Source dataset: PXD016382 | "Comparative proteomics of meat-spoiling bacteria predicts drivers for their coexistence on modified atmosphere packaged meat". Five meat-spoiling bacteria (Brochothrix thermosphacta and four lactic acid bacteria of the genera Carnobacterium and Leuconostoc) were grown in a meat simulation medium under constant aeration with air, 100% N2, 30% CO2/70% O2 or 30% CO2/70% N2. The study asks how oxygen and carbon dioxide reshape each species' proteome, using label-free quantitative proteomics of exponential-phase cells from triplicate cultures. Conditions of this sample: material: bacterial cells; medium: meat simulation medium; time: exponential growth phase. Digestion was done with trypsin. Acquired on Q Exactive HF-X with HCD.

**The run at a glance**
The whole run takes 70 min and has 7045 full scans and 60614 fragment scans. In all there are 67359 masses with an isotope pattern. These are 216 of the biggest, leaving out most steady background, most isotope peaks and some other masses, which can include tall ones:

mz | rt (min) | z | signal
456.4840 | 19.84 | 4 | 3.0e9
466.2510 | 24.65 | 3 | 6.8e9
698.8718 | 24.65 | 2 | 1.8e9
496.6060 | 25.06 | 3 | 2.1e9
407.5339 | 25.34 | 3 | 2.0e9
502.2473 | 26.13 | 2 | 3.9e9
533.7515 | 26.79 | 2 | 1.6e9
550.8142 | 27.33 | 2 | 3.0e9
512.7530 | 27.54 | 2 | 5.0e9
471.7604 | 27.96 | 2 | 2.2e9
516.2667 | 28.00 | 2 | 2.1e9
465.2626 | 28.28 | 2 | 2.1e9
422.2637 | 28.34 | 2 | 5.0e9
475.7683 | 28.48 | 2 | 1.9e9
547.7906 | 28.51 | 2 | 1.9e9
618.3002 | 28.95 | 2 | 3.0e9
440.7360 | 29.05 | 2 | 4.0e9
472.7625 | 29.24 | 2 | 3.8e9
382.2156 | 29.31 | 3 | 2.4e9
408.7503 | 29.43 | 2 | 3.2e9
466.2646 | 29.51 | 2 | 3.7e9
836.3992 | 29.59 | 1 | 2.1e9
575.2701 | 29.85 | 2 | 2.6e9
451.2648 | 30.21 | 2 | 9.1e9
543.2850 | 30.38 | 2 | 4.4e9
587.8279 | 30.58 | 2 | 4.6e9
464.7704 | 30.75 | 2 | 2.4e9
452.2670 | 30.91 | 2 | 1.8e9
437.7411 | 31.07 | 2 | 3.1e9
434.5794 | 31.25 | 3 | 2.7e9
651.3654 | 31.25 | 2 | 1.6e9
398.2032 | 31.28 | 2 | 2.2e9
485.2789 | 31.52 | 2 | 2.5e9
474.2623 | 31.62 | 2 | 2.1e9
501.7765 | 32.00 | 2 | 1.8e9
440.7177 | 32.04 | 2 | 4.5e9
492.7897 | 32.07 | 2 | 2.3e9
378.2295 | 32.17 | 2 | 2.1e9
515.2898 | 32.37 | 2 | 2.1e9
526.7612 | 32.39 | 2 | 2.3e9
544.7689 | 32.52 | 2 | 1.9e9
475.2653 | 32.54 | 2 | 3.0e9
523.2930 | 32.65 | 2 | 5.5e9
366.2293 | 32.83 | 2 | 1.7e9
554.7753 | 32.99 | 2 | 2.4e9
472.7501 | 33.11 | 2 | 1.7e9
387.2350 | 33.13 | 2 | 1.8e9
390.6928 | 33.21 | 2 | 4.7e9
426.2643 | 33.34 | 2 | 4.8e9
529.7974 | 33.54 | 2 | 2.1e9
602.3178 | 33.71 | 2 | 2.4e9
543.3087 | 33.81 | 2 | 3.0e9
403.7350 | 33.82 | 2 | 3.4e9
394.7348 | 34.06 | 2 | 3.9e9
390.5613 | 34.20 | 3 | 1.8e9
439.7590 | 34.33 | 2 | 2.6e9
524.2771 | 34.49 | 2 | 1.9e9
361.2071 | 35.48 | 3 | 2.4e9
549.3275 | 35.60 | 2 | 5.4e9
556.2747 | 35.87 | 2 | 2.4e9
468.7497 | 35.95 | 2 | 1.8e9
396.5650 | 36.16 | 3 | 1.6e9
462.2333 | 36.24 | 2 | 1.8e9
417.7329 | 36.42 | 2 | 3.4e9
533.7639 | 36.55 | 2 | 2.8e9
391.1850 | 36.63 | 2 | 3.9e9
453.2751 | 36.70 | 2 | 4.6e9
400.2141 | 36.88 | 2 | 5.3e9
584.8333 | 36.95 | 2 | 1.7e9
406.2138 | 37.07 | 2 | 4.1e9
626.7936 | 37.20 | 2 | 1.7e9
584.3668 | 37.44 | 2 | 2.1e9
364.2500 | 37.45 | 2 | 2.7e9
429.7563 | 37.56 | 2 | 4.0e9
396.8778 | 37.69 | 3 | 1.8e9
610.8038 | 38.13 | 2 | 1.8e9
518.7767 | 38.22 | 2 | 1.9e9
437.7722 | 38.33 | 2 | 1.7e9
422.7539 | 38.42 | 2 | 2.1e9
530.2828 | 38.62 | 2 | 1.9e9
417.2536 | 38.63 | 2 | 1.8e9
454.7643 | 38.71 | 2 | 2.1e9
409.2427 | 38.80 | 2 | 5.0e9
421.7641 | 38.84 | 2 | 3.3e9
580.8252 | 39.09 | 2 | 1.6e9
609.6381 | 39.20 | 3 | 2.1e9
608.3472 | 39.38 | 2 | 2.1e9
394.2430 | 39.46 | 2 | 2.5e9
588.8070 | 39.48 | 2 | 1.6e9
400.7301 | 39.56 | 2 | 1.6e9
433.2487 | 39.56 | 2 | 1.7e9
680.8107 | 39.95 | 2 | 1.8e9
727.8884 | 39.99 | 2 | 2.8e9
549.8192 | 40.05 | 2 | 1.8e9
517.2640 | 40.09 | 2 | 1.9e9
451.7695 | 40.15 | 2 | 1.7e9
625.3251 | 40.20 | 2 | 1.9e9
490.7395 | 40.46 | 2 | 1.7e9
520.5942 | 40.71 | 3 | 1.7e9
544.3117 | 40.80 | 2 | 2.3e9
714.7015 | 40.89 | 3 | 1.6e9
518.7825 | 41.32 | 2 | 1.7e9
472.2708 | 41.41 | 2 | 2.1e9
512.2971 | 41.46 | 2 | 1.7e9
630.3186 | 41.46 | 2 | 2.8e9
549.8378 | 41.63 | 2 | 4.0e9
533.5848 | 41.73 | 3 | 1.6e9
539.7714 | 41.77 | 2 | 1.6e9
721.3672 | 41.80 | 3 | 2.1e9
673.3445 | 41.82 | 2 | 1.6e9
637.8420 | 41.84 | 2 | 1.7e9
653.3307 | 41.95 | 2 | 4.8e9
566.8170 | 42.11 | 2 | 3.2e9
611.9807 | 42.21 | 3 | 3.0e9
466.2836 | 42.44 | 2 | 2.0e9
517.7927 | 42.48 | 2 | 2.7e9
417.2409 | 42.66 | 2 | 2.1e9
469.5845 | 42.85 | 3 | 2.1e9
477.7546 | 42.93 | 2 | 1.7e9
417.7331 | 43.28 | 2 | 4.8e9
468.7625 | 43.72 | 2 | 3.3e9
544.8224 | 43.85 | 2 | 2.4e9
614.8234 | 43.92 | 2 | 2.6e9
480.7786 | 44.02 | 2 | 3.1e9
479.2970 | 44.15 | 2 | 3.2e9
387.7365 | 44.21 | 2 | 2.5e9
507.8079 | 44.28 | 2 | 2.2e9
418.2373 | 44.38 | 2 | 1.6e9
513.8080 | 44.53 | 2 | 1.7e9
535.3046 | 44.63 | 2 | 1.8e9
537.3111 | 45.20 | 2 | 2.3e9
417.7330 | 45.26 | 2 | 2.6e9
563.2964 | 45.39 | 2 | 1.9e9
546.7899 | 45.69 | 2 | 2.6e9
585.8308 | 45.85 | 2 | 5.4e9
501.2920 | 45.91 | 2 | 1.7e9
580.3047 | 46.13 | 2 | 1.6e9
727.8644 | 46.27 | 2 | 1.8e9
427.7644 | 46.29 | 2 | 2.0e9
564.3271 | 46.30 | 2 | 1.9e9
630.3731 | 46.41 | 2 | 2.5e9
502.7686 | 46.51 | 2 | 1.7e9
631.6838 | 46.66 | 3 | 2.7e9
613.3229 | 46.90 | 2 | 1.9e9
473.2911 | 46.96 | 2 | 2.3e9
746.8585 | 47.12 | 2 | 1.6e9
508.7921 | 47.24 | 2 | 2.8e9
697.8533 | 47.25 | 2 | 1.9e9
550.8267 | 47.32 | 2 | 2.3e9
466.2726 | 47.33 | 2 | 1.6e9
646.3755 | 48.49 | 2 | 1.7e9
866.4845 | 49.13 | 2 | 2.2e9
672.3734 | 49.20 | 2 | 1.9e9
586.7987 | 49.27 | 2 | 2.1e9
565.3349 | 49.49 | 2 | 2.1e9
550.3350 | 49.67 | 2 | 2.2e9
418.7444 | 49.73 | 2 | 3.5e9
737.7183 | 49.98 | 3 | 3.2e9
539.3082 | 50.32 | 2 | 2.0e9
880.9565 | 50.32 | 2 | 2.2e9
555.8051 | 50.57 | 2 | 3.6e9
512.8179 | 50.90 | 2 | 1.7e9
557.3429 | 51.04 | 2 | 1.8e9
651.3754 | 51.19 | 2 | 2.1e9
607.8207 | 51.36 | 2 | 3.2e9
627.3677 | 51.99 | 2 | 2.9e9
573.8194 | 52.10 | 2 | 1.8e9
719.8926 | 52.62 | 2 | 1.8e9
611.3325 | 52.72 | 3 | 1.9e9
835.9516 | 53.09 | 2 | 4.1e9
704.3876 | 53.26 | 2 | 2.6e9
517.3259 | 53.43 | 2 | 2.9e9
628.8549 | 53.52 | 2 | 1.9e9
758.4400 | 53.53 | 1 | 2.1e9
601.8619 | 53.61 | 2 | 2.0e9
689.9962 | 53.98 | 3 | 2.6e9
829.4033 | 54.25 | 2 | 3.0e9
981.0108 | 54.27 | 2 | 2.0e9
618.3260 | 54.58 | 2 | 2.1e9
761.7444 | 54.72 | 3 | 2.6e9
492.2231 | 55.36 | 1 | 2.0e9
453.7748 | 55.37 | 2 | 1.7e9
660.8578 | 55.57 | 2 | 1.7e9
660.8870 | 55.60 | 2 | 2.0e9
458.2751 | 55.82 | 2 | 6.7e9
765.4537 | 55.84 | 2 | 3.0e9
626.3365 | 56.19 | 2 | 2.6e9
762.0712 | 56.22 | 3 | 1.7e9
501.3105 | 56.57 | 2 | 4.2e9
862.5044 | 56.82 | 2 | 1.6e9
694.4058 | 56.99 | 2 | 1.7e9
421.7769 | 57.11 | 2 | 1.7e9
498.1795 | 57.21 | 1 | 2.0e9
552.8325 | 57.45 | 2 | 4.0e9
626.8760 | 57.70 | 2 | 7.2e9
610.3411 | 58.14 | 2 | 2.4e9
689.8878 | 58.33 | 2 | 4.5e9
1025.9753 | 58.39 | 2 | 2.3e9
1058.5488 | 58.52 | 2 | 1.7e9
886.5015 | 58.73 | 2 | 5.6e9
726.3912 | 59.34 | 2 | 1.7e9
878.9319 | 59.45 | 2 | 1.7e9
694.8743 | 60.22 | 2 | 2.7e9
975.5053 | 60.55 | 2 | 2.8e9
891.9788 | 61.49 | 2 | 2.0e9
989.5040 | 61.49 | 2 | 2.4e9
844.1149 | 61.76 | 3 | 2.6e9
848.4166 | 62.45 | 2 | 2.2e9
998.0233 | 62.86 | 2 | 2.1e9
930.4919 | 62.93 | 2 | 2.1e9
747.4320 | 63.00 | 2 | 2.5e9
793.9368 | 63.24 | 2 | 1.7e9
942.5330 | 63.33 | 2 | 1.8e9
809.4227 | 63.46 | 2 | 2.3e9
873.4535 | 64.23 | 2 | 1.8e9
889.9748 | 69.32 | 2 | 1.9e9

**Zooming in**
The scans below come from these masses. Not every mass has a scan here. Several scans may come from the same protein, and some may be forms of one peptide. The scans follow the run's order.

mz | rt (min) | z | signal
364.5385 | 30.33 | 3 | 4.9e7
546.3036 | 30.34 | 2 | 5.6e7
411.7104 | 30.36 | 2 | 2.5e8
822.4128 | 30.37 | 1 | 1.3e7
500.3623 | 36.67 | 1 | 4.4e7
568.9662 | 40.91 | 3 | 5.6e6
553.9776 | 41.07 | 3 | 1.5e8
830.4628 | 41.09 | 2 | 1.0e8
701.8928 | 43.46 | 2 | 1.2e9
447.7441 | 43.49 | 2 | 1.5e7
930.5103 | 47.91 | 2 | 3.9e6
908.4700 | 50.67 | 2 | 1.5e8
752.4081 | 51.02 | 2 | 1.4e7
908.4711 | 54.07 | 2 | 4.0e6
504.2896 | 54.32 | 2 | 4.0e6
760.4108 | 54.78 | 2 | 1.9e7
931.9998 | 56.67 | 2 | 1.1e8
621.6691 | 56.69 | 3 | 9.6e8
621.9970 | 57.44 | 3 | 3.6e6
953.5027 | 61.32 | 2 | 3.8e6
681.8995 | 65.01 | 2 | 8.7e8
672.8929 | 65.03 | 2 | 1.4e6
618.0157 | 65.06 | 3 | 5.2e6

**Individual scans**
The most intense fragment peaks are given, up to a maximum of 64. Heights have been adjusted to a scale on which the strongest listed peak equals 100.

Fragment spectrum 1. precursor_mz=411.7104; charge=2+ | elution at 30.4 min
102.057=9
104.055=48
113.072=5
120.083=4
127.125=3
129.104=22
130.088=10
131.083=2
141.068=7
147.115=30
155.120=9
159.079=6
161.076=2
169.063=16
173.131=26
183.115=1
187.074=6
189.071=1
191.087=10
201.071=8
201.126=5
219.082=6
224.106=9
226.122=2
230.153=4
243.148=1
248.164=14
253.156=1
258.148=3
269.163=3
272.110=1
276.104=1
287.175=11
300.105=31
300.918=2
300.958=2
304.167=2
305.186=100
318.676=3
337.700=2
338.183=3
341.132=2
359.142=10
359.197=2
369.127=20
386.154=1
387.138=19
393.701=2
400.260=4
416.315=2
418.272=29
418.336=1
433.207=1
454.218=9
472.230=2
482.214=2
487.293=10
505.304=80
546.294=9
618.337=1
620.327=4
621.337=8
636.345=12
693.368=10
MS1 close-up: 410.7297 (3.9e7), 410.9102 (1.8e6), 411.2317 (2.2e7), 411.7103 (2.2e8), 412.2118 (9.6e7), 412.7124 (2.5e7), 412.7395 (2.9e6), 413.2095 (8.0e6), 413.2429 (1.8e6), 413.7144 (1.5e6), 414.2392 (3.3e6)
Assigned peaks:
* 147.12 = y1 +K
* 248.16 = y2 +T
* 305.19 = y3 +G
* 418.27 = y4 +I
* 505.30 = y5 +S
* 253.16 = y5++
* 636.35 = y6 +M
* 318.68 = y6++
* 693.37 = y7 +G
* 187.07 = b2 +EG
* 129.10 = y1-H2O
* 130.09 = y1-NH3
* 230.15 = y2-H2O
* 287.18 = y3-H2O
* 400.26 = y4-H2O
* 201.13 = y4-NH3++
* 487.29 = y5-H2O
* 618.34 = y6-H2O
* 338.18 = y7-H2O++
* 169.06 = b2-H2O
* 300.11 = b3-H2O
* 387.14 = b4-H2O
* 102.06 = a1
* 159.08 = a2
* 161.08 = int(GM-CO)
* 189.07 = int(GM)
* 191.09 = int(MS-CO)
* 201.07 = int(MS-H2O)
* 219.08 = int(MS)
* 258.15 = int(SIG)
* 276.10 = int(GMS)
* 359.20 = int(SIGT)
* 104.06 = imm(M)
Sequence: EGMSIGTK
Confidence: 0.98
Source protein: Large ribosomal subunit protein uL5 (rplE, A0A9Q3SXN8)

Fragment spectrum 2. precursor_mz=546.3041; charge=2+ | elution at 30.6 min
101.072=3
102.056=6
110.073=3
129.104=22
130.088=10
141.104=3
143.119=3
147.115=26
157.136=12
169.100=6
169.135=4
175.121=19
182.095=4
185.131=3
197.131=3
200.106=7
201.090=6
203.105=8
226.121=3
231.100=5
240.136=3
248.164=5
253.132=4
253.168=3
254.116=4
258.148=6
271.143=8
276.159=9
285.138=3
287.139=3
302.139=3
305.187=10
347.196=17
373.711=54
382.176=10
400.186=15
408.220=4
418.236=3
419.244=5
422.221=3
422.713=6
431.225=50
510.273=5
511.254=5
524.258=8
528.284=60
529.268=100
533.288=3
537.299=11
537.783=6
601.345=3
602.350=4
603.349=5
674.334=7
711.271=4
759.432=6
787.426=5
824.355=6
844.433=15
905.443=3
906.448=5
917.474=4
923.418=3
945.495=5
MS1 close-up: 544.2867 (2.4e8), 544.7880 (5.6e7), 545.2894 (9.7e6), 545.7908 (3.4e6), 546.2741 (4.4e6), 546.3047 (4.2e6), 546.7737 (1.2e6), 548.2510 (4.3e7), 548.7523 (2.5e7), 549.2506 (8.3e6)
Relative to scan 1, the neutral mass is about 269.19 Da heavier. Recurring here: scan 1's y1, y2 and y3.
Assigned peaks:
* 147.12 = y1 +K
* 248.16 = y2 +T
* 305.19 = y3 +G
* 674.33 = b6
* 787.43 = b7 +I
* 844.43 = b8 +G
* 945.50 = b9 +T
* 129.10 = y1-H2O
* 130.09 = y1-NH3
* 253.17 = b2-NH3
* 759.43 = a7
* 537.30 = precursor-H2O++
* 537.78 = precursor-NH3++
* 102.06 = imm(E)
Sequence: LREGMSIGTK
Confidence: 0.90
Source protein: Large ribosomal subunit protein uL5 (rplE, A0A9Q3SXN8)

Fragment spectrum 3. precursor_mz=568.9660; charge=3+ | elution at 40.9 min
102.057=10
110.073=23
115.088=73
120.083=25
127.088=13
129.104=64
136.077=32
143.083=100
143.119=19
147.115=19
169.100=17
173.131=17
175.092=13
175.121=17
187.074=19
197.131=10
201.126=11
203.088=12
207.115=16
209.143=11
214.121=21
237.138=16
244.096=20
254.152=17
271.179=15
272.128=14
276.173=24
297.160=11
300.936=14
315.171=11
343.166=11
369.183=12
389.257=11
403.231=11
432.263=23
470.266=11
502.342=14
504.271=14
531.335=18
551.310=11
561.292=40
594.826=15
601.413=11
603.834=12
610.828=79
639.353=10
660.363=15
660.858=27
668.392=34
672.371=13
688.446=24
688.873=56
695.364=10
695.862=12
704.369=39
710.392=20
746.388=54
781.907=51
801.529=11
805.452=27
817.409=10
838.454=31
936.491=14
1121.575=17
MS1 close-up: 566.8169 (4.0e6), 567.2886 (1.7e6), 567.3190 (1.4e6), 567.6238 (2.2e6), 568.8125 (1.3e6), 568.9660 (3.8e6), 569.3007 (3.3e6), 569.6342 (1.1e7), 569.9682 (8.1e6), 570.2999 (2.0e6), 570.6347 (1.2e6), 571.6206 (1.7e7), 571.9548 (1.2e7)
Assigned peaks: -
Sequence: unknown

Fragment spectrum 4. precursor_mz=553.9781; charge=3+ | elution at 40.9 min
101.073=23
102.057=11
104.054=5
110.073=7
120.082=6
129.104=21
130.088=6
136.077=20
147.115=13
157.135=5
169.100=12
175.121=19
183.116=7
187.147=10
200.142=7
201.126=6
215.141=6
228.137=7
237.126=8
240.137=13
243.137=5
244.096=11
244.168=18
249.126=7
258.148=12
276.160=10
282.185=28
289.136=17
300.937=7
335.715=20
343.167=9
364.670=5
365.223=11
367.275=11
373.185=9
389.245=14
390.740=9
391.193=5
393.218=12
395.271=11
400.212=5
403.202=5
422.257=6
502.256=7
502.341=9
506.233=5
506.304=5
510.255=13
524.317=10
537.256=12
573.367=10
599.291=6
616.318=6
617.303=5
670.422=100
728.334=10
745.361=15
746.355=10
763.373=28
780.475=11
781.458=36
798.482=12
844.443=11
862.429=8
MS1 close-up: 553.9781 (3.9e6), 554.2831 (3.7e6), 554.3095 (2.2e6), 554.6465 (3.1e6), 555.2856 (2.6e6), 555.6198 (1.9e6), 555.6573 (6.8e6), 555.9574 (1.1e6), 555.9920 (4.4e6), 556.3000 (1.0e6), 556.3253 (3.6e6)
Assigned peaks:
* 147.12 = y1 +K
* 276.16 = y2 +E
* 389.25 = y3 +I
* 573.37 = y5 +AL
* 670.42 = y6 +P
* 335.72 = y6++
* 798.48 = y7 +Q
* 258.15 = b2 +EK
* 763.37 = b6
* 129.10 = y1-H2O
* 130.09 = y1-NH3
* 780.48 = y7-H2O
* 781.46 = y7-NH3
* 390.74 = y7-H2O++
* 240.14 = b2-H2O
* 403.20 = b3-H2O
* 616.32 = b5-H2O
* 617.30 = b5-NH3
* 745.36 = b6-H2O
* 373.19 = b6-H2O++
* 102.06 = a1
* 393.22 = a3
* 169.10 = int(PA)
* 200.14 = int(VQ-CO)
* 215.14 = int(IE-CO)
* 228.14 = int(VQ)
* 243.14 = int(IE)
* 244.10 = int(NE)
* 282.19 = int(PAL)
* 343.17 = int(VNE)
* 395.27 = int(PALI)
* 506.23 = int(YVNE)
* 524.32 = int(PALIE)
* 101.07 = imm(Q)
* 136.08 = imm(Y)
Sequence: EKYVNEVQPALIEK
Confidence: 0.99
Source protein: Large ribosomal subunit protein uL5 (rplE, A0A9Q3SXN8)

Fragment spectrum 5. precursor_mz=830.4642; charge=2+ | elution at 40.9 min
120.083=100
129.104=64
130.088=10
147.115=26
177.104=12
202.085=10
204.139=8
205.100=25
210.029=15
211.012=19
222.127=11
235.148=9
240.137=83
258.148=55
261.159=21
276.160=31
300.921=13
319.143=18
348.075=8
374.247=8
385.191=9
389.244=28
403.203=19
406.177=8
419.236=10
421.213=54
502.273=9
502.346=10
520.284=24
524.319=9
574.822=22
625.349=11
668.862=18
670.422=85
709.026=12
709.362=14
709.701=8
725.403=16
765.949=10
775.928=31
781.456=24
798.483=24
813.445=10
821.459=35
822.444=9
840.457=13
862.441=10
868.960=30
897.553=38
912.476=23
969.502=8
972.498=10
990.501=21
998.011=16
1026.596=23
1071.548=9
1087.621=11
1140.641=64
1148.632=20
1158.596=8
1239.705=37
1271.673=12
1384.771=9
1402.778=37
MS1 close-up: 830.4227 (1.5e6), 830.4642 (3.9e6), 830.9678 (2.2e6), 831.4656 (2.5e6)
Same neutral mass as scan 4, in a different charge state and at about the same time. Recurring here: that scan's b2, y1, y2, y3, y6 and y7.
Assigned peaks:
* 147.12 = y1 +K
* 276.16 = y2 +E
* 389.24 = y3 +I
* 670.42 = y6 +PAL
* 798.48 = y7 +Q
* 897.55 = y8 +V
* 1026.60 = y9 +E
* 1140.64 = y10 +N
* 1239.71 = y11 +V
* 1402.78 = y12 +Y
* 258.15 = b2 +EK
* 421.21 = b3 +Y
* 520.28 = b4 +V
* 862.44 = b7 +NEV
* 990.50 = b8 +Q
* 1158.60 = b10 +PA
* 1271.67 = b11 +L
* 1384.77 = b12 +I
* 129.10 = y1-H2O
* 130.09 = y1-NH3
* 781.46 = y7-NH3
* 240.14 = b2-H2O
* 403.20 = b3-H2O
* 502.27 = b4-H2O
* 972.50 = b8-H2O
* 821.46 = precursor-H2O++
* 524.32 = int(PALIE)
Sequence: EKYVNEVQPALIEK
Confidence: 0.99
Source protein: Large ribosomal subunit protein uL5 (rplE, A0A9Q3SXN8)

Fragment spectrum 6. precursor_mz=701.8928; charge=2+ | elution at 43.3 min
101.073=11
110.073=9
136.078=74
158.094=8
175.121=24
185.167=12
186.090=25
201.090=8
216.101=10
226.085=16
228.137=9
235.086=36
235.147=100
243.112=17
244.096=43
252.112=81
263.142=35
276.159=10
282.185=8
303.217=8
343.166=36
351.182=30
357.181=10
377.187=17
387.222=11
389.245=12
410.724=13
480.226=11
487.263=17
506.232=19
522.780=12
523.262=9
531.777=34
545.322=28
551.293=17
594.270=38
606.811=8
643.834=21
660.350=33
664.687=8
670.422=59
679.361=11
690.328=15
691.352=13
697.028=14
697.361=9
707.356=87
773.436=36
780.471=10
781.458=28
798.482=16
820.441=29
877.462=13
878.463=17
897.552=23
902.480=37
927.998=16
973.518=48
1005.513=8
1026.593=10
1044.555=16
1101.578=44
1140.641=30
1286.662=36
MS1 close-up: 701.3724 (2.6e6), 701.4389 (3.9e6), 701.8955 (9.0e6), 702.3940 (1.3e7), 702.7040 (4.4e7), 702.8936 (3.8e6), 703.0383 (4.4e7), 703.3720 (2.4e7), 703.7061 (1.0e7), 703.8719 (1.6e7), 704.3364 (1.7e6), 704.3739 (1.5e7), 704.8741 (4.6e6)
Against scan 4, the neutral mass is about 257.14 Da lighter. Recurring here: that scan's y2, y3, y6 and y7. Shifted by that mass: scan 4's b6 to 506.23 (b4 here).
Assigned peaks:
* 276.16 = y2 +EK
* 389.25 = y3 +I
* 670.42 = y6 +PAL
* 798.48 = y7 +Q
* 897.55 = y8 +V
* 1026.59 = y9 +E
* 1140.64 = y10 +N
* 263.14 = b2 +YV
* 377.19 = b3 +N
* 506.23 = b4 +E
* 780.47 = y7-H2O
* 781.46 = y7-NH3
* 235.15 = a2
* 282.19 = int(PAL)
* 343.17 = int(VNE)
* 357.18 = int(EVQ)
* 101.07 = imm(Q)
* 136.08 = imm(Y)
Sequence: YVNEVQPALIEK
Confidence: 0.99
Source protein: Large ribosomal subunit protein uL5 (rplE, A0A9Q3SXN8)

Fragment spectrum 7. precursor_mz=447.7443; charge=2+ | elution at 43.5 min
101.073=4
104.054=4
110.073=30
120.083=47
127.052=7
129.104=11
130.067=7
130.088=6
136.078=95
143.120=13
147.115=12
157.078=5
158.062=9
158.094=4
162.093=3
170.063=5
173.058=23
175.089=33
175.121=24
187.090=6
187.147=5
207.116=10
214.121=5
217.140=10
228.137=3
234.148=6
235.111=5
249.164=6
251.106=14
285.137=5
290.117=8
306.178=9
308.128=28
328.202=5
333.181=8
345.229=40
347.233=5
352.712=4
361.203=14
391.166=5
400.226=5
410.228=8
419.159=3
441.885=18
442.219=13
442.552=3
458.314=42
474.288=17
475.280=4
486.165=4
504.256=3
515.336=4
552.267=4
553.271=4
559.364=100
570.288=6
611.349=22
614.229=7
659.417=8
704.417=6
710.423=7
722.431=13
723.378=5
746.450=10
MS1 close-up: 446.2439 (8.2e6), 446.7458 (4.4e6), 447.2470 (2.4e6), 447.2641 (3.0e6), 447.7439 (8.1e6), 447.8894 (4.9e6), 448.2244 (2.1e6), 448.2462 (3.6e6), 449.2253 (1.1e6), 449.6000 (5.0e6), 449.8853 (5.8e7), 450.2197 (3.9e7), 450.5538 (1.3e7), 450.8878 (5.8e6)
Assigned peaks:
* 175.12 = y1 +R
* 345.23 = y3 +GI
* 458.31 = y4 +L
* 559.36 = y5 +T
* 722.43 = y6 +Y
* 173.06 = b2 +GN[Deamidated]
* 158.09 = y1-NH3
* 328.20 = y3-NH3
* 704.42 = y6-H2O
* 352.71 = y6-H2O++
* 410.23 = y7-H2O++
* 419.16 = b4-H2O
* 308.13 = a3
* 136.08 = imm(Y)
Sequence: GN[Deamidated]YTLGIR
Confidence: 0.98
Source protein: Large ribosomal subunit protein uL5 (rplE, A0A9Q3SXN8)

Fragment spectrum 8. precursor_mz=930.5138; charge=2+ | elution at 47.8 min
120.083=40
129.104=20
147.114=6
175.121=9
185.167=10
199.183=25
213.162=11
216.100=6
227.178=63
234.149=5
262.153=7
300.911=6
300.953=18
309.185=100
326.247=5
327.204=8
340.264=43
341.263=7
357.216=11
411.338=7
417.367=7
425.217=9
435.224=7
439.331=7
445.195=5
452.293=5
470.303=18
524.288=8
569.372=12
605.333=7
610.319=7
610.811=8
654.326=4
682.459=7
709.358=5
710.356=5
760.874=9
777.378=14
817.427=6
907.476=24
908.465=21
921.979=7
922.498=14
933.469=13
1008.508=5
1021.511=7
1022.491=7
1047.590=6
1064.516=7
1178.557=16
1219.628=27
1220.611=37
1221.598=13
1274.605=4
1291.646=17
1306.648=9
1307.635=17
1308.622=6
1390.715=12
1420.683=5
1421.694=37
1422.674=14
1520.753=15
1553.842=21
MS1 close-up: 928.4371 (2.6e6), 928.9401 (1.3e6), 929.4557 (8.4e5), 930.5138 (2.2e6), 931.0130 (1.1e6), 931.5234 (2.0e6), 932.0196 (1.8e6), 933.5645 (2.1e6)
Assigned peaks:
* 147.11 = y1 +K
* 234.15 = y2 +S
* 435.22 = y4 +SN
* 605.33 = y6 +AV
* 777.38 = y8 +GD
* 933.47 = y10 +GV
* 1064.52 = y11 +M
* 1178.56 = y12 +N
* 1291.65 = y13 +L
* 1390.72 = y14 +V
* 357.22 = b3 +IDK
* 470.30 = b4 +I
* 569.37 = b5 +V
* 682.46 = b6 +L
* 129.10 = y1-H2O
* 1274.61 = y13-NH3
* 452.29 = b4-H2O
Sequence: IDKIVLNMGVGDAVSNSK
Confidence: 0.99
Source protein: Large ribosomal subunit protein uL5 (rplE, A0A9Q3SXN8)

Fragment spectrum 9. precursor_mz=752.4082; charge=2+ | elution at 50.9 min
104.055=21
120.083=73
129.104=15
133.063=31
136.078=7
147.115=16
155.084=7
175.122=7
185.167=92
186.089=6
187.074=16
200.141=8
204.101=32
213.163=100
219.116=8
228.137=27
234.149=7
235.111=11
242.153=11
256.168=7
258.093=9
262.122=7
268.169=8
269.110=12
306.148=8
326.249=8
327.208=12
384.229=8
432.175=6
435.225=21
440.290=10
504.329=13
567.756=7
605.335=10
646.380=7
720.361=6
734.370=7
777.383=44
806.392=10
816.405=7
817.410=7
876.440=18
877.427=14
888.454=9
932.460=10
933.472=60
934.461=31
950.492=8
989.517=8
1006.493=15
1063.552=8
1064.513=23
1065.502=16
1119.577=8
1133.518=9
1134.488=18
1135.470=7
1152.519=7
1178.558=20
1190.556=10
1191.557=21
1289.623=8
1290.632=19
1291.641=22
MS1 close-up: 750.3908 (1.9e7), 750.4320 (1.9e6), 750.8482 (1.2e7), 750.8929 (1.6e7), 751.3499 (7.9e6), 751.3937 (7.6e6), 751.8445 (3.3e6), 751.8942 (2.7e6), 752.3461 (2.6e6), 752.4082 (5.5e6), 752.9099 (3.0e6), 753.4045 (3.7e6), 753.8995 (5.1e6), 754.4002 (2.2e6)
Compared with scan 8, the neutral mass is about 356.21 Da lighter. Shared peaks include that scan's y2, y4, y6, y8, y10, y11, y12 and y13. Moved by the same mass: that scan's b5 to 213.16 (b2 here), b6 to 326.25 (b3 here).
Assigned peaks:
* 147.12 = y1 +K
* 234.15 = y2 +S
* 435.23 = y4 +SN
* 605.34 = y6 +AV
* 720.36 = y7 +D
* 777.38 = y8 +G
* 876.44 = y9 +V
* 933.47 = y10 +G
* 1064.51 = y11 +M
* 1178.56 = y12 +N
* 1291.64 = y13 +L
* 213.16 = b2 +IV
* 326.25 = b3 +L
* 440.29 = b4 +N
* 129.10 = y1-H2O
* 185.17 = a2
* 187.07 = int(DA)
* 200.14 = int(LN-CO)
* 228.14 = int(LN)
* 327.21 = int(VLN)
* 104.06 = imm(M)
Sequence: IVLNMGVGDAVSNSK
Confidence: 0.99
Source protein: Large ribosomal subunit protein uL5 (rplE, A0A9Q3SXN8)

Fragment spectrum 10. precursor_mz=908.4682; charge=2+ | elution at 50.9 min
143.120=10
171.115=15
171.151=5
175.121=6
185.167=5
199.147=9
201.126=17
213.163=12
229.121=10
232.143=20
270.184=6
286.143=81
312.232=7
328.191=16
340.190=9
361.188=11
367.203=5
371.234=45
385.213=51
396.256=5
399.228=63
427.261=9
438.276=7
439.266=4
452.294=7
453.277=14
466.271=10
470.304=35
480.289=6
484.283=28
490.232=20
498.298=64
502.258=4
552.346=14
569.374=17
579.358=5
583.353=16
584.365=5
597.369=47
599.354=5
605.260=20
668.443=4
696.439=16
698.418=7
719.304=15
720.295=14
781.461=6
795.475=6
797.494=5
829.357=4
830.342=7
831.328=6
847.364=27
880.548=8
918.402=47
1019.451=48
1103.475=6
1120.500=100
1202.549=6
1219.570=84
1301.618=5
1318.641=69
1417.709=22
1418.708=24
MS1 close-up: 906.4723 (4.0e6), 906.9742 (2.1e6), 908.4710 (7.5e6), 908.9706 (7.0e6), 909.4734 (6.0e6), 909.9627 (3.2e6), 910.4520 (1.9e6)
Assigned peaks:
* 175.12 = y1 +R
* 232.14 = y2 +G
* 361.19 = y3 +E
* 490.23 = y4 +E
* 605.26 = y5 +D
* 719.30 = y6 +N
* 847.36 = y7 +Q
* 918.40 = y8 +A
* 1019.45 = y9 +T
* 1120.50 = y10 +T
* 1219.57 = y11 +V
* 1318.64 = y12 +V
* 1417.71 = y13 +V
* 171.12 = b2 +GL
* 286.14 = b3 +D
* 399.23 = b4 +I
* 498.30 = b5 +V
* 597.37 = b6 +V
* 696.44 = b7 +V
* 797.49 = b8 +T
* 829.36 = y7-H2O
* 830.34 = y7-NH3
* 1103.48 = y10-NH3
* 1202.55 = y11-NH3
* 1301.62 = y12-NH3
* 480.29 = b5-H2O
* 579.36 = b6-H2O
* 143.12 = a2
* 371.23 = a4
* 470.30 = a5
* 569.37 = a6
* 668.44 = a7
* 171.15 = int(VV-CO)
* 185.17 = int(IV-CO)
* 199.15 = int(VV)
* 201.13 = int(VT)
* 213.16 = int(IV)
* 229.12 = int(LD)
* 312.23 = int(IVV)
* 328.19 = int(DIV)
* 427.26 = int(DIVV)
* 1418.71 = y13 isotope
Sequence: GLDIVVVTTAQNDEEGR
Confidence: 0.99
Source protein: Large ribosomal subunit protein uL5 (rplE, A0A9Q3SXN8)

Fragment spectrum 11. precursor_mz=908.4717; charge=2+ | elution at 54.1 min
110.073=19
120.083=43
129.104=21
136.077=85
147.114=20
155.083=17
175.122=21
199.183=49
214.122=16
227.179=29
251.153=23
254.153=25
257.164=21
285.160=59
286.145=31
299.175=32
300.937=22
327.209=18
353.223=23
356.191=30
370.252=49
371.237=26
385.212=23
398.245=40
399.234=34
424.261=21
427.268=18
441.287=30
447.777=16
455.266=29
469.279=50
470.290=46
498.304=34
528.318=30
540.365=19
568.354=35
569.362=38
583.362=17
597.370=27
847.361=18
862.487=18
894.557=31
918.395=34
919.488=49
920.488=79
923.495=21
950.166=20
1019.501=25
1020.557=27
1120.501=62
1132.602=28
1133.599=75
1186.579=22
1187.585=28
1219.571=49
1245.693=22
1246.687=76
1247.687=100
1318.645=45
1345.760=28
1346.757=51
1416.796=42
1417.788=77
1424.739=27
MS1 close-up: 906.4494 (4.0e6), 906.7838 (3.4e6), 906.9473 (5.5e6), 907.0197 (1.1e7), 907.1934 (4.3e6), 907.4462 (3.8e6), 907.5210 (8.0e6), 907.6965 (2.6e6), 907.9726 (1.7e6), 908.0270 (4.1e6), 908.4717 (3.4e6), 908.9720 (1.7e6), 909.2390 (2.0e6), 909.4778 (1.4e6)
The same precursor as scan 10, but 3 min later. Recurring here: that scan's b5, b6, y1, y7, y8, y10, y11 and y12.
Assigned peaks:
* 175.12 = y1 +R
* 847.36 = y7
* 918.40 = y8 +A
* 1120.50 = y10 +TT
* 1219.57 = y11 +V
* 1318.65 = y12 +V
* 286.15 = b3 +GLD
* 399.23 = b4 +I
* 498.30 = b5 +V
* 597.37 = b6 +V
* 371.24 = a4
Sequence: GLDIVVVTTAQNDEEGR
Confidence: 0.90
Source protein: Large ribosomal subunit protein uL5 (rplE, A0A9Q3SXN8)
Probably mixed in: LAGGVAVINVGAATETELK, charge 2, m/z 907.02; its peaks: y1 147.11, b4 299.18, b5 398.25, b7 568.35, b10 894.56, y9 919.49, y11 1132.60, y12 1245.69

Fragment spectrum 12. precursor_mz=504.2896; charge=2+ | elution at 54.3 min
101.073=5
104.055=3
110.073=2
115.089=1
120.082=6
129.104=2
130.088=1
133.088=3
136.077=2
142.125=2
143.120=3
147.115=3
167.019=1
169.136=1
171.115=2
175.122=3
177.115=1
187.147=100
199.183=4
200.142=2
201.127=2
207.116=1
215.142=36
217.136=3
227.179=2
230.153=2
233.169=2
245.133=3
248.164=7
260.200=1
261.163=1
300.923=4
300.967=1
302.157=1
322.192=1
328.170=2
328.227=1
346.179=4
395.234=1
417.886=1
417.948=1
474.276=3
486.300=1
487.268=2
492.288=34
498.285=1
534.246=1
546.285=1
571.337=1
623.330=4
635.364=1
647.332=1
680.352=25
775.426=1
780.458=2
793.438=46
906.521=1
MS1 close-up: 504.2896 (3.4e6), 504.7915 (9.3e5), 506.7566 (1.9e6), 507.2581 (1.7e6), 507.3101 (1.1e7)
Assigned peaks:
* 147.12 = y1 +K
* 248.16 = y2 +T
* 395.23 = y3 +F
* 492.29 = y4 +P
* 623.33 = y5 +M
* 680.35 = y6 +G
* 793.44 = y7 +L
* 906.52 = y8 +L
* 215.14 = b2 +TL
* 328.23 = b3 +L
* 129.10 = y1-H2O
* 130.09 = y1-NH3
* 230.15 = y2-H2O
* 474.28 = y4-H2O
* 775.43 = y7-H2O
* 498.29 = b5-H2O
* 187.15 = a2
* 143.12 = int(LG-CO)
* 171.12 = int(LG)
* 199.18 = int(LL-CO)
* 217.14 = int(PF-CO)
* 227.18 = int(LL)
* 245.13 = int(PF)
* 302.16 = int(LGM)
* 328.17 = int(PFT-H2O)
* 346.18 = int(PFT)
* 104.06 = imm(M)
* 120.08 = imm(F)
Sequence: TLLGMPFTK
Confidence: 0.99
Source protein: Large ribosomal subunit protein uL5 (rplE, A0A9Q3SXN8)

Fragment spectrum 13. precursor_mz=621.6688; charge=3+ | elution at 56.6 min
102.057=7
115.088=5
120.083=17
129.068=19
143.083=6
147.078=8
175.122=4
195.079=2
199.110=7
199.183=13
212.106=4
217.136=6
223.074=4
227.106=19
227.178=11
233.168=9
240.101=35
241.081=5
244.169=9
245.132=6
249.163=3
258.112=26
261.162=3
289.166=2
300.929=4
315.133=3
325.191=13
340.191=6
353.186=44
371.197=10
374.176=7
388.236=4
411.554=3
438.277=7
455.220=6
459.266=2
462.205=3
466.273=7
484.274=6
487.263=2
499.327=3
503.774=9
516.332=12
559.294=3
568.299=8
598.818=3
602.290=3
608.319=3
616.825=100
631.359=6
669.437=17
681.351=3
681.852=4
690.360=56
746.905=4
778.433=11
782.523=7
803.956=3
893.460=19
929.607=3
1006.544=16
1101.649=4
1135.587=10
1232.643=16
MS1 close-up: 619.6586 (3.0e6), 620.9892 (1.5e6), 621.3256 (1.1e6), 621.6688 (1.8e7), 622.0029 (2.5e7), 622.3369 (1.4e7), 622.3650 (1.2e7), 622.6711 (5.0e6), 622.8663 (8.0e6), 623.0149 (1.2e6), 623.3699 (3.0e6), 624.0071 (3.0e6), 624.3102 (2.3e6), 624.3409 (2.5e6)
Assigned peaks:
* 175.12 = y1 +R
* 289.17 = y2 +N
* 388.24 = y3 +V
* 516.33 = y4 +K
* 631.36 = y5 +D
* 778.43 = y6 +F
* 893.46 = y7 +D
* 1006.54 = y8 +I
* 503.77 = y8++
* 1135.59 = y9 +E
* 568.30 = y9++
* 616.83 = y10++ +P
* 690.36 = y11++ +F
* 746.91 = y12++ +I
* 258.11 = b2 +EQ
* 371.20 = b3 +L
* 1232.64 = b10
* 559.29 = y9-H2O++
* 681.35 = y11-H2O++
* 681.85 = y11-NH3++
* 240.10 = b2-H2O
* 353.19 = b3-H2O
* 466.27 = b4-H2O
* 102.06 = a1
* 199.11 = int(PE-CO)
* 199.18 = int(LI-CO)
* 217.14 = int(FP-CO)
* 227.11 = int(PE)
* 227.18 = int(LI)
* 233.17 = int(IF-CO)
* 245.13 = int(FP)
* 261.16 = int(IF)
* 340.19 = int(PEI)
* 374.18 = int(FPE)
* 455.22 = int(PEID)
* 487.26 = int(IFPE)
* 602.29 = int(PEIDF)
* 120.08 = imm(F)
Sequence: EQLIFPEIDFDKVNR
Confidence: 0.99
Source protein: Large ribosomal subunit protein uL5 (rplE, A0A9Q3SXN8)
Probably mixed in: AAGDFIGLAALPK, charge 2, m/z 622.37; its peaks: b2 143.08, y2 244.17, b4 315.13, b5 462.21, y5 499.33, y7 669.44, y8 782.52, y11 1101.65

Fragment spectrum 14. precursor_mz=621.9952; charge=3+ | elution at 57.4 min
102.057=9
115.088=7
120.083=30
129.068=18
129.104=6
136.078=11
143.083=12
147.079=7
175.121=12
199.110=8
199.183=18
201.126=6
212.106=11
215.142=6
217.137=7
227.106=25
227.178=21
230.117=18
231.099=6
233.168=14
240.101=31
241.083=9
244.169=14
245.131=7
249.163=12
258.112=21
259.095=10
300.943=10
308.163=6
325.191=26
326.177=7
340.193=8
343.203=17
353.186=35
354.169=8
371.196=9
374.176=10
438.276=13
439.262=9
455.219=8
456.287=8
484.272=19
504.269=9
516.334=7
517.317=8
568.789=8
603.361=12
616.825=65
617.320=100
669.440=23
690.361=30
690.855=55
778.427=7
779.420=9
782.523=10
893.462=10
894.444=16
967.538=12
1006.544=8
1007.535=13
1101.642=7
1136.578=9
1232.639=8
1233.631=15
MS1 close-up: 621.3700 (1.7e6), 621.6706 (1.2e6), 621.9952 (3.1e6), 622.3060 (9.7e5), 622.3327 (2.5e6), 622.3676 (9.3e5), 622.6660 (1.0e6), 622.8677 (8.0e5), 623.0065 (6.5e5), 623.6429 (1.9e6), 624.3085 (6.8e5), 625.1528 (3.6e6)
Against scan 13, the neutral mass is about 0.98 Da heavier. Shared peaks include that scan's b2, b3, b10 and y1. Moved by the same mass, divided by the ion's charge: scan 13's y4 to 517.32, y6 to 779.42, y7 to 894.44, y8 to 1007.54, y8++ to 504.27.
Assigned peaks:
* 175.12 = y1 +R
* 517.32 = y4 +KVN[Deamidated]
* 779.42 = y6 +FD
* 894.44 = y7 +D
* 1007.54 = y8 +I
* 504.27 = y8++
* 1136.58 = y9 +E
* 568.79 = y9++
* 1233.63 = y10 +P
* 617.32 = y10++
* 690.86 = y11++ +F
* 258.11 = b2 +EQ
* 371.20 = b3 +L
* 1232.64 = b10
* 308.16 = y5-NH3++
* 240.10 = b2-H2O
* 241.08 = b2-NH3
* 353.19 = b3-H2O
* 354.17 = b3-NH3
* 102.06 = a1
* 230.12 = a2
* 343.20 = a3
* 199.11 = int(PE-CO)
* 199.18 = int(LI-CO)
* 217.14 = int(FP-CO)
* 227.11 = int(PE)
* 227.18 = int(LI)
* 245.13 = int(FP)
* 340.19 = int(PEI)
* 374.18 = int(FPE)
* 455.22 = int(PEID)
* 120.08 = imm(F)
Sequence: EQLIFPEIDFDKVN[Deamidated]R
Confidence: 0.95
Source protein: Large ribosomal subunit protein uL5 (rplE, A0A9Q3SXN8)

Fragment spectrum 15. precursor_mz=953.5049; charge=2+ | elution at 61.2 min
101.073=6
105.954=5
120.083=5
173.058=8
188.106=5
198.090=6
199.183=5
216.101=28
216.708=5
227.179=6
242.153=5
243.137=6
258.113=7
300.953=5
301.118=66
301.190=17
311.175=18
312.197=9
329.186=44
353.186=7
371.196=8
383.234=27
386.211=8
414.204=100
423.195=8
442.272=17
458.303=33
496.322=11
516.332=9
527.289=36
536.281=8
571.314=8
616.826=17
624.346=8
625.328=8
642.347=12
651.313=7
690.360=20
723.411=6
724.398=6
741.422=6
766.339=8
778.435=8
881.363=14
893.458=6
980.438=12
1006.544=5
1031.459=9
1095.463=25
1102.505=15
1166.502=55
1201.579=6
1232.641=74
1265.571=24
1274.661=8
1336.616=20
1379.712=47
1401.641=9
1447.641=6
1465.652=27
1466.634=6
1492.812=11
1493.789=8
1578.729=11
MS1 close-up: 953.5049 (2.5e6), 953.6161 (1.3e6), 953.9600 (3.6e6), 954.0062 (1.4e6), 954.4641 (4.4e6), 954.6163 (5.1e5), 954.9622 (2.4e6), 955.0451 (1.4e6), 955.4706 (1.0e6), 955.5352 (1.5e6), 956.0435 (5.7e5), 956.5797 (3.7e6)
Relative to scan 13, this peptide measures about 43.01 Da heavier. Recurring here: that scan's y4, y6, y7, y8, y10++ and y11++. Shifted by that mass: that scan's b2 to 301.12, b3 to 414.20.
Assigned peaks:
* 516.33 = y4
* 778.44 = y6 +FD
* 893.46 = y7 +D
* 1006.54 = y8 +I
* 1232.64 = y10 +PE
* 616.83 = y10++
* 1379.71 = y11 +F
* 690.36 = y11++
* 173.06 = b1 +[Carbamyl]-E
* 301.12 = b2 +Q
* 414.20 = b3 +L
* 527.29 = b4 +I
* 386.21 = a3
* 101.07 = imm(Q)
* 120.08 = imm(F)
Sequence: [Carbamyl]-EQLIFPEIDFDKVNR
Confidence: 0.90
Source protein: Large ribosomal subunit protein uL5 (rplE, A0A9Q3SXN8)

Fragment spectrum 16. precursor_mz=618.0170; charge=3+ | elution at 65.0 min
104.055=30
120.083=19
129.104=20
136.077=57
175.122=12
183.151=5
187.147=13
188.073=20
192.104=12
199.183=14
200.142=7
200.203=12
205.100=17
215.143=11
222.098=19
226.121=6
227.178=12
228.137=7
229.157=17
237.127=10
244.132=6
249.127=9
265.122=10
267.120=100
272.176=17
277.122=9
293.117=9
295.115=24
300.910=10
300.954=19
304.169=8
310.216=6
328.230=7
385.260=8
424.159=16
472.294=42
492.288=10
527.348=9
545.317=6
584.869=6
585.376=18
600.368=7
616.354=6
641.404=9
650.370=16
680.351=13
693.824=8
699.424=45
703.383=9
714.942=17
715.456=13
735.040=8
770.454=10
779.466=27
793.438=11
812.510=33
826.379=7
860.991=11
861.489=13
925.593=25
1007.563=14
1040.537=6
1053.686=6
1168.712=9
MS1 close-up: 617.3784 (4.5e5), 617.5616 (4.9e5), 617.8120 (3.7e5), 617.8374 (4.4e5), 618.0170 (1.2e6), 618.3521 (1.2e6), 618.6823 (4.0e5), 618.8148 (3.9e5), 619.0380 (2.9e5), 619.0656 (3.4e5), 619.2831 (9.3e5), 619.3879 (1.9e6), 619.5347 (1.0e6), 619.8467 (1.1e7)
Assigned peaks:
* 175.12 = y1 +R
* 272.18 = y2 +P
* 385.26 = y3 +L
* 472.29 = y4 +S
* 585.38 = y5 +I
* 699.42 = y6 +N
* 812.51 = y7 +I
* 925.59 = y8 +L
* 1053.69 = y9 +K
* 527.35 = y9++
* 1168.71 = y10 +D
* 584.87 = y10++
* 641.40 = y11++ +L
* 714.94 = y12++ +F
* 779.47 = y13++ +E
* 860.99 = y14++ +Y
* 295.12 = b2 +MY
* 424.16 = b3 +E
* 1040.54 = b8
* 228.14 = y4-NH3++
* 770.45 = y13-H2O++
* 267.12 = a2
* 199.18 = int(LI-CO)
* 227.18 = int(LI)
* 244.13 = int(DK)
* 249.13 = int(EF-CO)
* 265.12 = int(YE-CO)
* 277.12 = int(EF)
* 293.12 = int(YE)
* 104.06 = imm(M)
* 120.08 = imm(F)
* 136.08 = imm(Y)
* 861.49 = y14++ isotope
Sequence: MYEFLDKLINISLPR
Confidence: 0.99
Source protein: Large ribosomal subunit protein uL5 (rplE, A0A9Q3SXN8)

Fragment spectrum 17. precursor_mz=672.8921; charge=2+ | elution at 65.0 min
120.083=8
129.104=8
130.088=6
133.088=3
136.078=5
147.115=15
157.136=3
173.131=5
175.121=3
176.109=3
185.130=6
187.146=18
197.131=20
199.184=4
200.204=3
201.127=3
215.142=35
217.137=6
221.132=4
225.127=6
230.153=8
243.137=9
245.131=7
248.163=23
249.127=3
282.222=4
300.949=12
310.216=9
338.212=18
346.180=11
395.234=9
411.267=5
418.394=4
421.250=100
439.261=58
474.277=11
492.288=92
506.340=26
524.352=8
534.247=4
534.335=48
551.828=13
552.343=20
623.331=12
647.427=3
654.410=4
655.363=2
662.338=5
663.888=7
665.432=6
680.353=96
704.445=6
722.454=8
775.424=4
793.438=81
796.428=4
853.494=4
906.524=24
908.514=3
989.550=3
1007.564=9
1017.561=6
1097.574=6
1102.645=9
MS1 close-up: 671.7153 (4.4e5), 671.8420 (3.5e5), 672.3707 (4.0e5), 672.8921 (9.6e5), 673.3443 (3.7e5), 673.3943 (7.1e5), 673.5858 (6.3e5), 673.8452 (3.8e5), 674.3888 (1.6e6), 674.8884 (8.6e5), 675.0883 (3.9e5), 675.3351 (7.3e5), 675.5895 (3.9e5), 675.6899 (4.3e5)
Compared with scan 12, this peptide measures about 337.21 Da heavier. Recurring here: scan 12's y1, y2, y3, y4, y5, y6, y7 and y8. Shifted by that mass: scan 12's b2 to 552.34 (b5 here), b3 to 665.43 (b6 here).
Assigned peaks:
* 147.12 = y1 +K
* 248.16 = y2 +T
* 395.23 = y3 +F
* 492.29 = y4 +P
* 623.33 = y5 +M
* 680.35 = y6 +G
* 793.44 = y7 +L
* 906.52 = y8 +L
* 1102.65 = y10 +LT[Dehydrated]
* 551.83 = y10++
* 243.14 = b2 +EL
* 439.26 = b4 +LT[Dehydrated]
* 552.34 = b5 +L
* 665.43 = b6 +L
* 722.45 = b7 +G
* 853.49 = b8 +M
* 129.10 = y1-H2O
* 130.09 = y1-NH3
* 230.15 = y2-H2O
* 474.28 = y4-H2O
* 662.34 = y6-H2O
* 775.42 = y7-H2O
* 225.13 = b2-H2O
* 338.21 = b3-H2O
* 421.25 = b4-H2O
* 534.34 = b5-H2O
* 647.43 = b6-H2O
* 704.45 = b7-H2O
* 215.14 = a2
* 411.27 = a4
* 524.35 = a5
* 663.89 = precursor-H2O++
* 197.13 = int(LT[Dehydrated])
* 217.14 = int(PF-CO)
* 221.13 = int(FT-CO)
* 245.13 = int(PF)
* 249.13 = int(FT)
* 310.22 = int(LLT[Dehydrated])
* 346.18 = int(PFT)
* 120.08 = imm(F)
Sequence: ELLT[Dehydrated]LLGMPFTK
Confidence: 0.55
Source protein: Large ribosomal subunit protein uL5 (rplE, A0A9Q3SXN8), if the peptide is right

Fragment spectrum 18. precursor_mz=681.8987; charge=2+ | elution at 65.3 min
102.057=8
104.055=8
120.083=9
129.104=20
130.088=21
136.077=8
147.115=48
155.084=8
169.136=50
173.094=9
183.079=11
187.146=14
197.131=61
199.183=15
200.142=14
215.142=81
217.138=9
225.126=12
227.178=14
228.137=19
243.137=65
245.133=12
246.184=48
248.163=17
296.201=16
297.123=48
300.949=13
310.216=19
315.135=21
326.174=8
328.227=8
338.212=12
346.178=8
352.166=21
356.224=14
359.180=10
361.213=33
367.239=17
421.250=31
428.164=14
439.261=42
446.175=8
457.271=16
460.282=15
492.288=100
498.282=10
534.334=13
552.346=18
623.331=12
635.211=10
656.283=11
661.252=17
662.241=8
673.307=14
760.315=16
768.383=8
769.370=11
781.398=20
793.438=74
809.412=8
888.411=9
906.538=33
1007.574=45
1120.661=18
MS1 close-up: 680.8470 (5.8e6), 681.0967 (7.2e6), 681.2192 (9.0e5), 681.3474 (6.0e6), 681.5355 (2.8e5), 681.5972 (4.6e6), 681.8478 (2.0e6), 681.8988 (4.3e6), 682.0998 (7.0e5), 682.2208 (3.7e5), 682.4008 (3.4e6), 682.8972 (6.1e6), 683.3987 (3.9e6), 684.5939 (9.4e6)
Compared with scan 12, this peptide measures about 355.22 Da heavier. The peaks in common include scan 12's y1, y2, y4, y5 and y7.
Assigned peaks:
* 147.12 = y1 +K
* 248.16 = y2 +T
* 492.29 = y4 +PF
* 623.33 = y5 +M
* 793.44 = y7 +LG
* 1007.57 = y9 +TL
* 1120.66 = y10 +L
* 243.14 = b2 +EL
* 356.22 = b3 +L
* 457.27 = b4 +T
* 129.10 = y1-H2O
* 130.09 = y1-NH3
* 225.13 = b2-H2O
* 338.21 = b3-H2O
* 439.26 = b4-H2O
* 552.35 = b5-H2O
* 102.06 = a1
* 215.14 = a2
* 328.23 = a3
* 199.18 = int(LL-CO)
* 217.14 = int(PF-CO)
* 227.18 = int(LL)
* 245.13 = int(PF)
* 346.18 = int(PFT)
* 104.06 = imm(M)
* 120.08 = imm(F)
Sequence: ELLTLLGMPFTK
Confidence: 0.99
Source protein: Large ribosomal subunit protein uL5 (rplE, A0A9Q3SXN8)

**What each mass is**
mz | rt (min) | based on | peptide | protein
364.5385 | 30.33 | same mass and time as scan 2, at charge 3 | LREGMSIGTK | rplE
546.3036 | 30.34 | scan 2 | LREGMSIGTK | rplE
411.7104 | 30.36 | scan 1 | EGMSIGTK | rplE
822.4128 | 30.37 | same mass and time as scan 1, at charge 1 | EGMSIGTK | rplE
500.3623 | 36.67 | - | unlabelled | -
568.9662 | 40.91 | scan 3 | unlabelled | -
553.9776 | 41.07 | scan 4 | EKYVNEVQPALIEK | rplE
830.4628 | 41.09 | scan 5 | EKYVNEVQPALIEK | rplE
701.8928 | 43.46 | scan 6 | YVNEVQPALIEK | rplE
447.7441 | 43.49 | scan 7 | GN[Deamidated]YTLGIR | rplE
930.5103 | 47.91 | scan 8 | IDKIVLNMGVGDAVSNSK | rplE
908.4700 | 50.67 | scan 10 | GLDIVVVTTAQNDEEGR | rplE
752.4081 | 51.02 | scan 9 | IVLNMGVGDAVSNSK | rplE
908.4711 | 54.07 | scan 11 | GLDIVVVTTAQNDEEGR | rplE
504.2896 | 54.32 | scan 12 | TLLGMPFTK | rplE
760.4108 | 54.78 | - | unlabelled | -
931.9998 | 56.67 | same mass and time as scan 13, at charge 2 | EQLIFPEIDFDKVNR | rplE
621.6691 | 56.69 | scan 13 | EQLIFPEIDFDKVNR | rplE
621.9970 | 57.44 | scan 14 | EQLIFPEIDFDKVN[Deamidated]R | rplE
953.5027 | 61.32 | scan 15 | [Carbamyl]-EQLIFPEIDFDKVNR | rplE
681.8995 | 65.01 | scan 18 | ELLTLLGMPFTK | rplE
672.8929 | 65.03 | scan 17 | ELLT[Dehydrated]LLGMPFTK (uncertain) | rplE, if the peptide is right
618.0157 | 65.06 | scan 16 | MYEFLDKLINISLPR | rplE

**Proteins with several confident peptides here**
- Scans 1, 2, 4, 5, 6, 7, 8, 9, 10, 11, 12, 13, 14, 15, 16 and 18: 12 peptides of Large ribosomal subunit protein uL5 (rplE, A0A9Q3SXN8). These scans cover residues 7-20, 32-49, 80-89, 97-111, 127-149 and 152-180 of its 180 residues. Scan 17 may belong here too.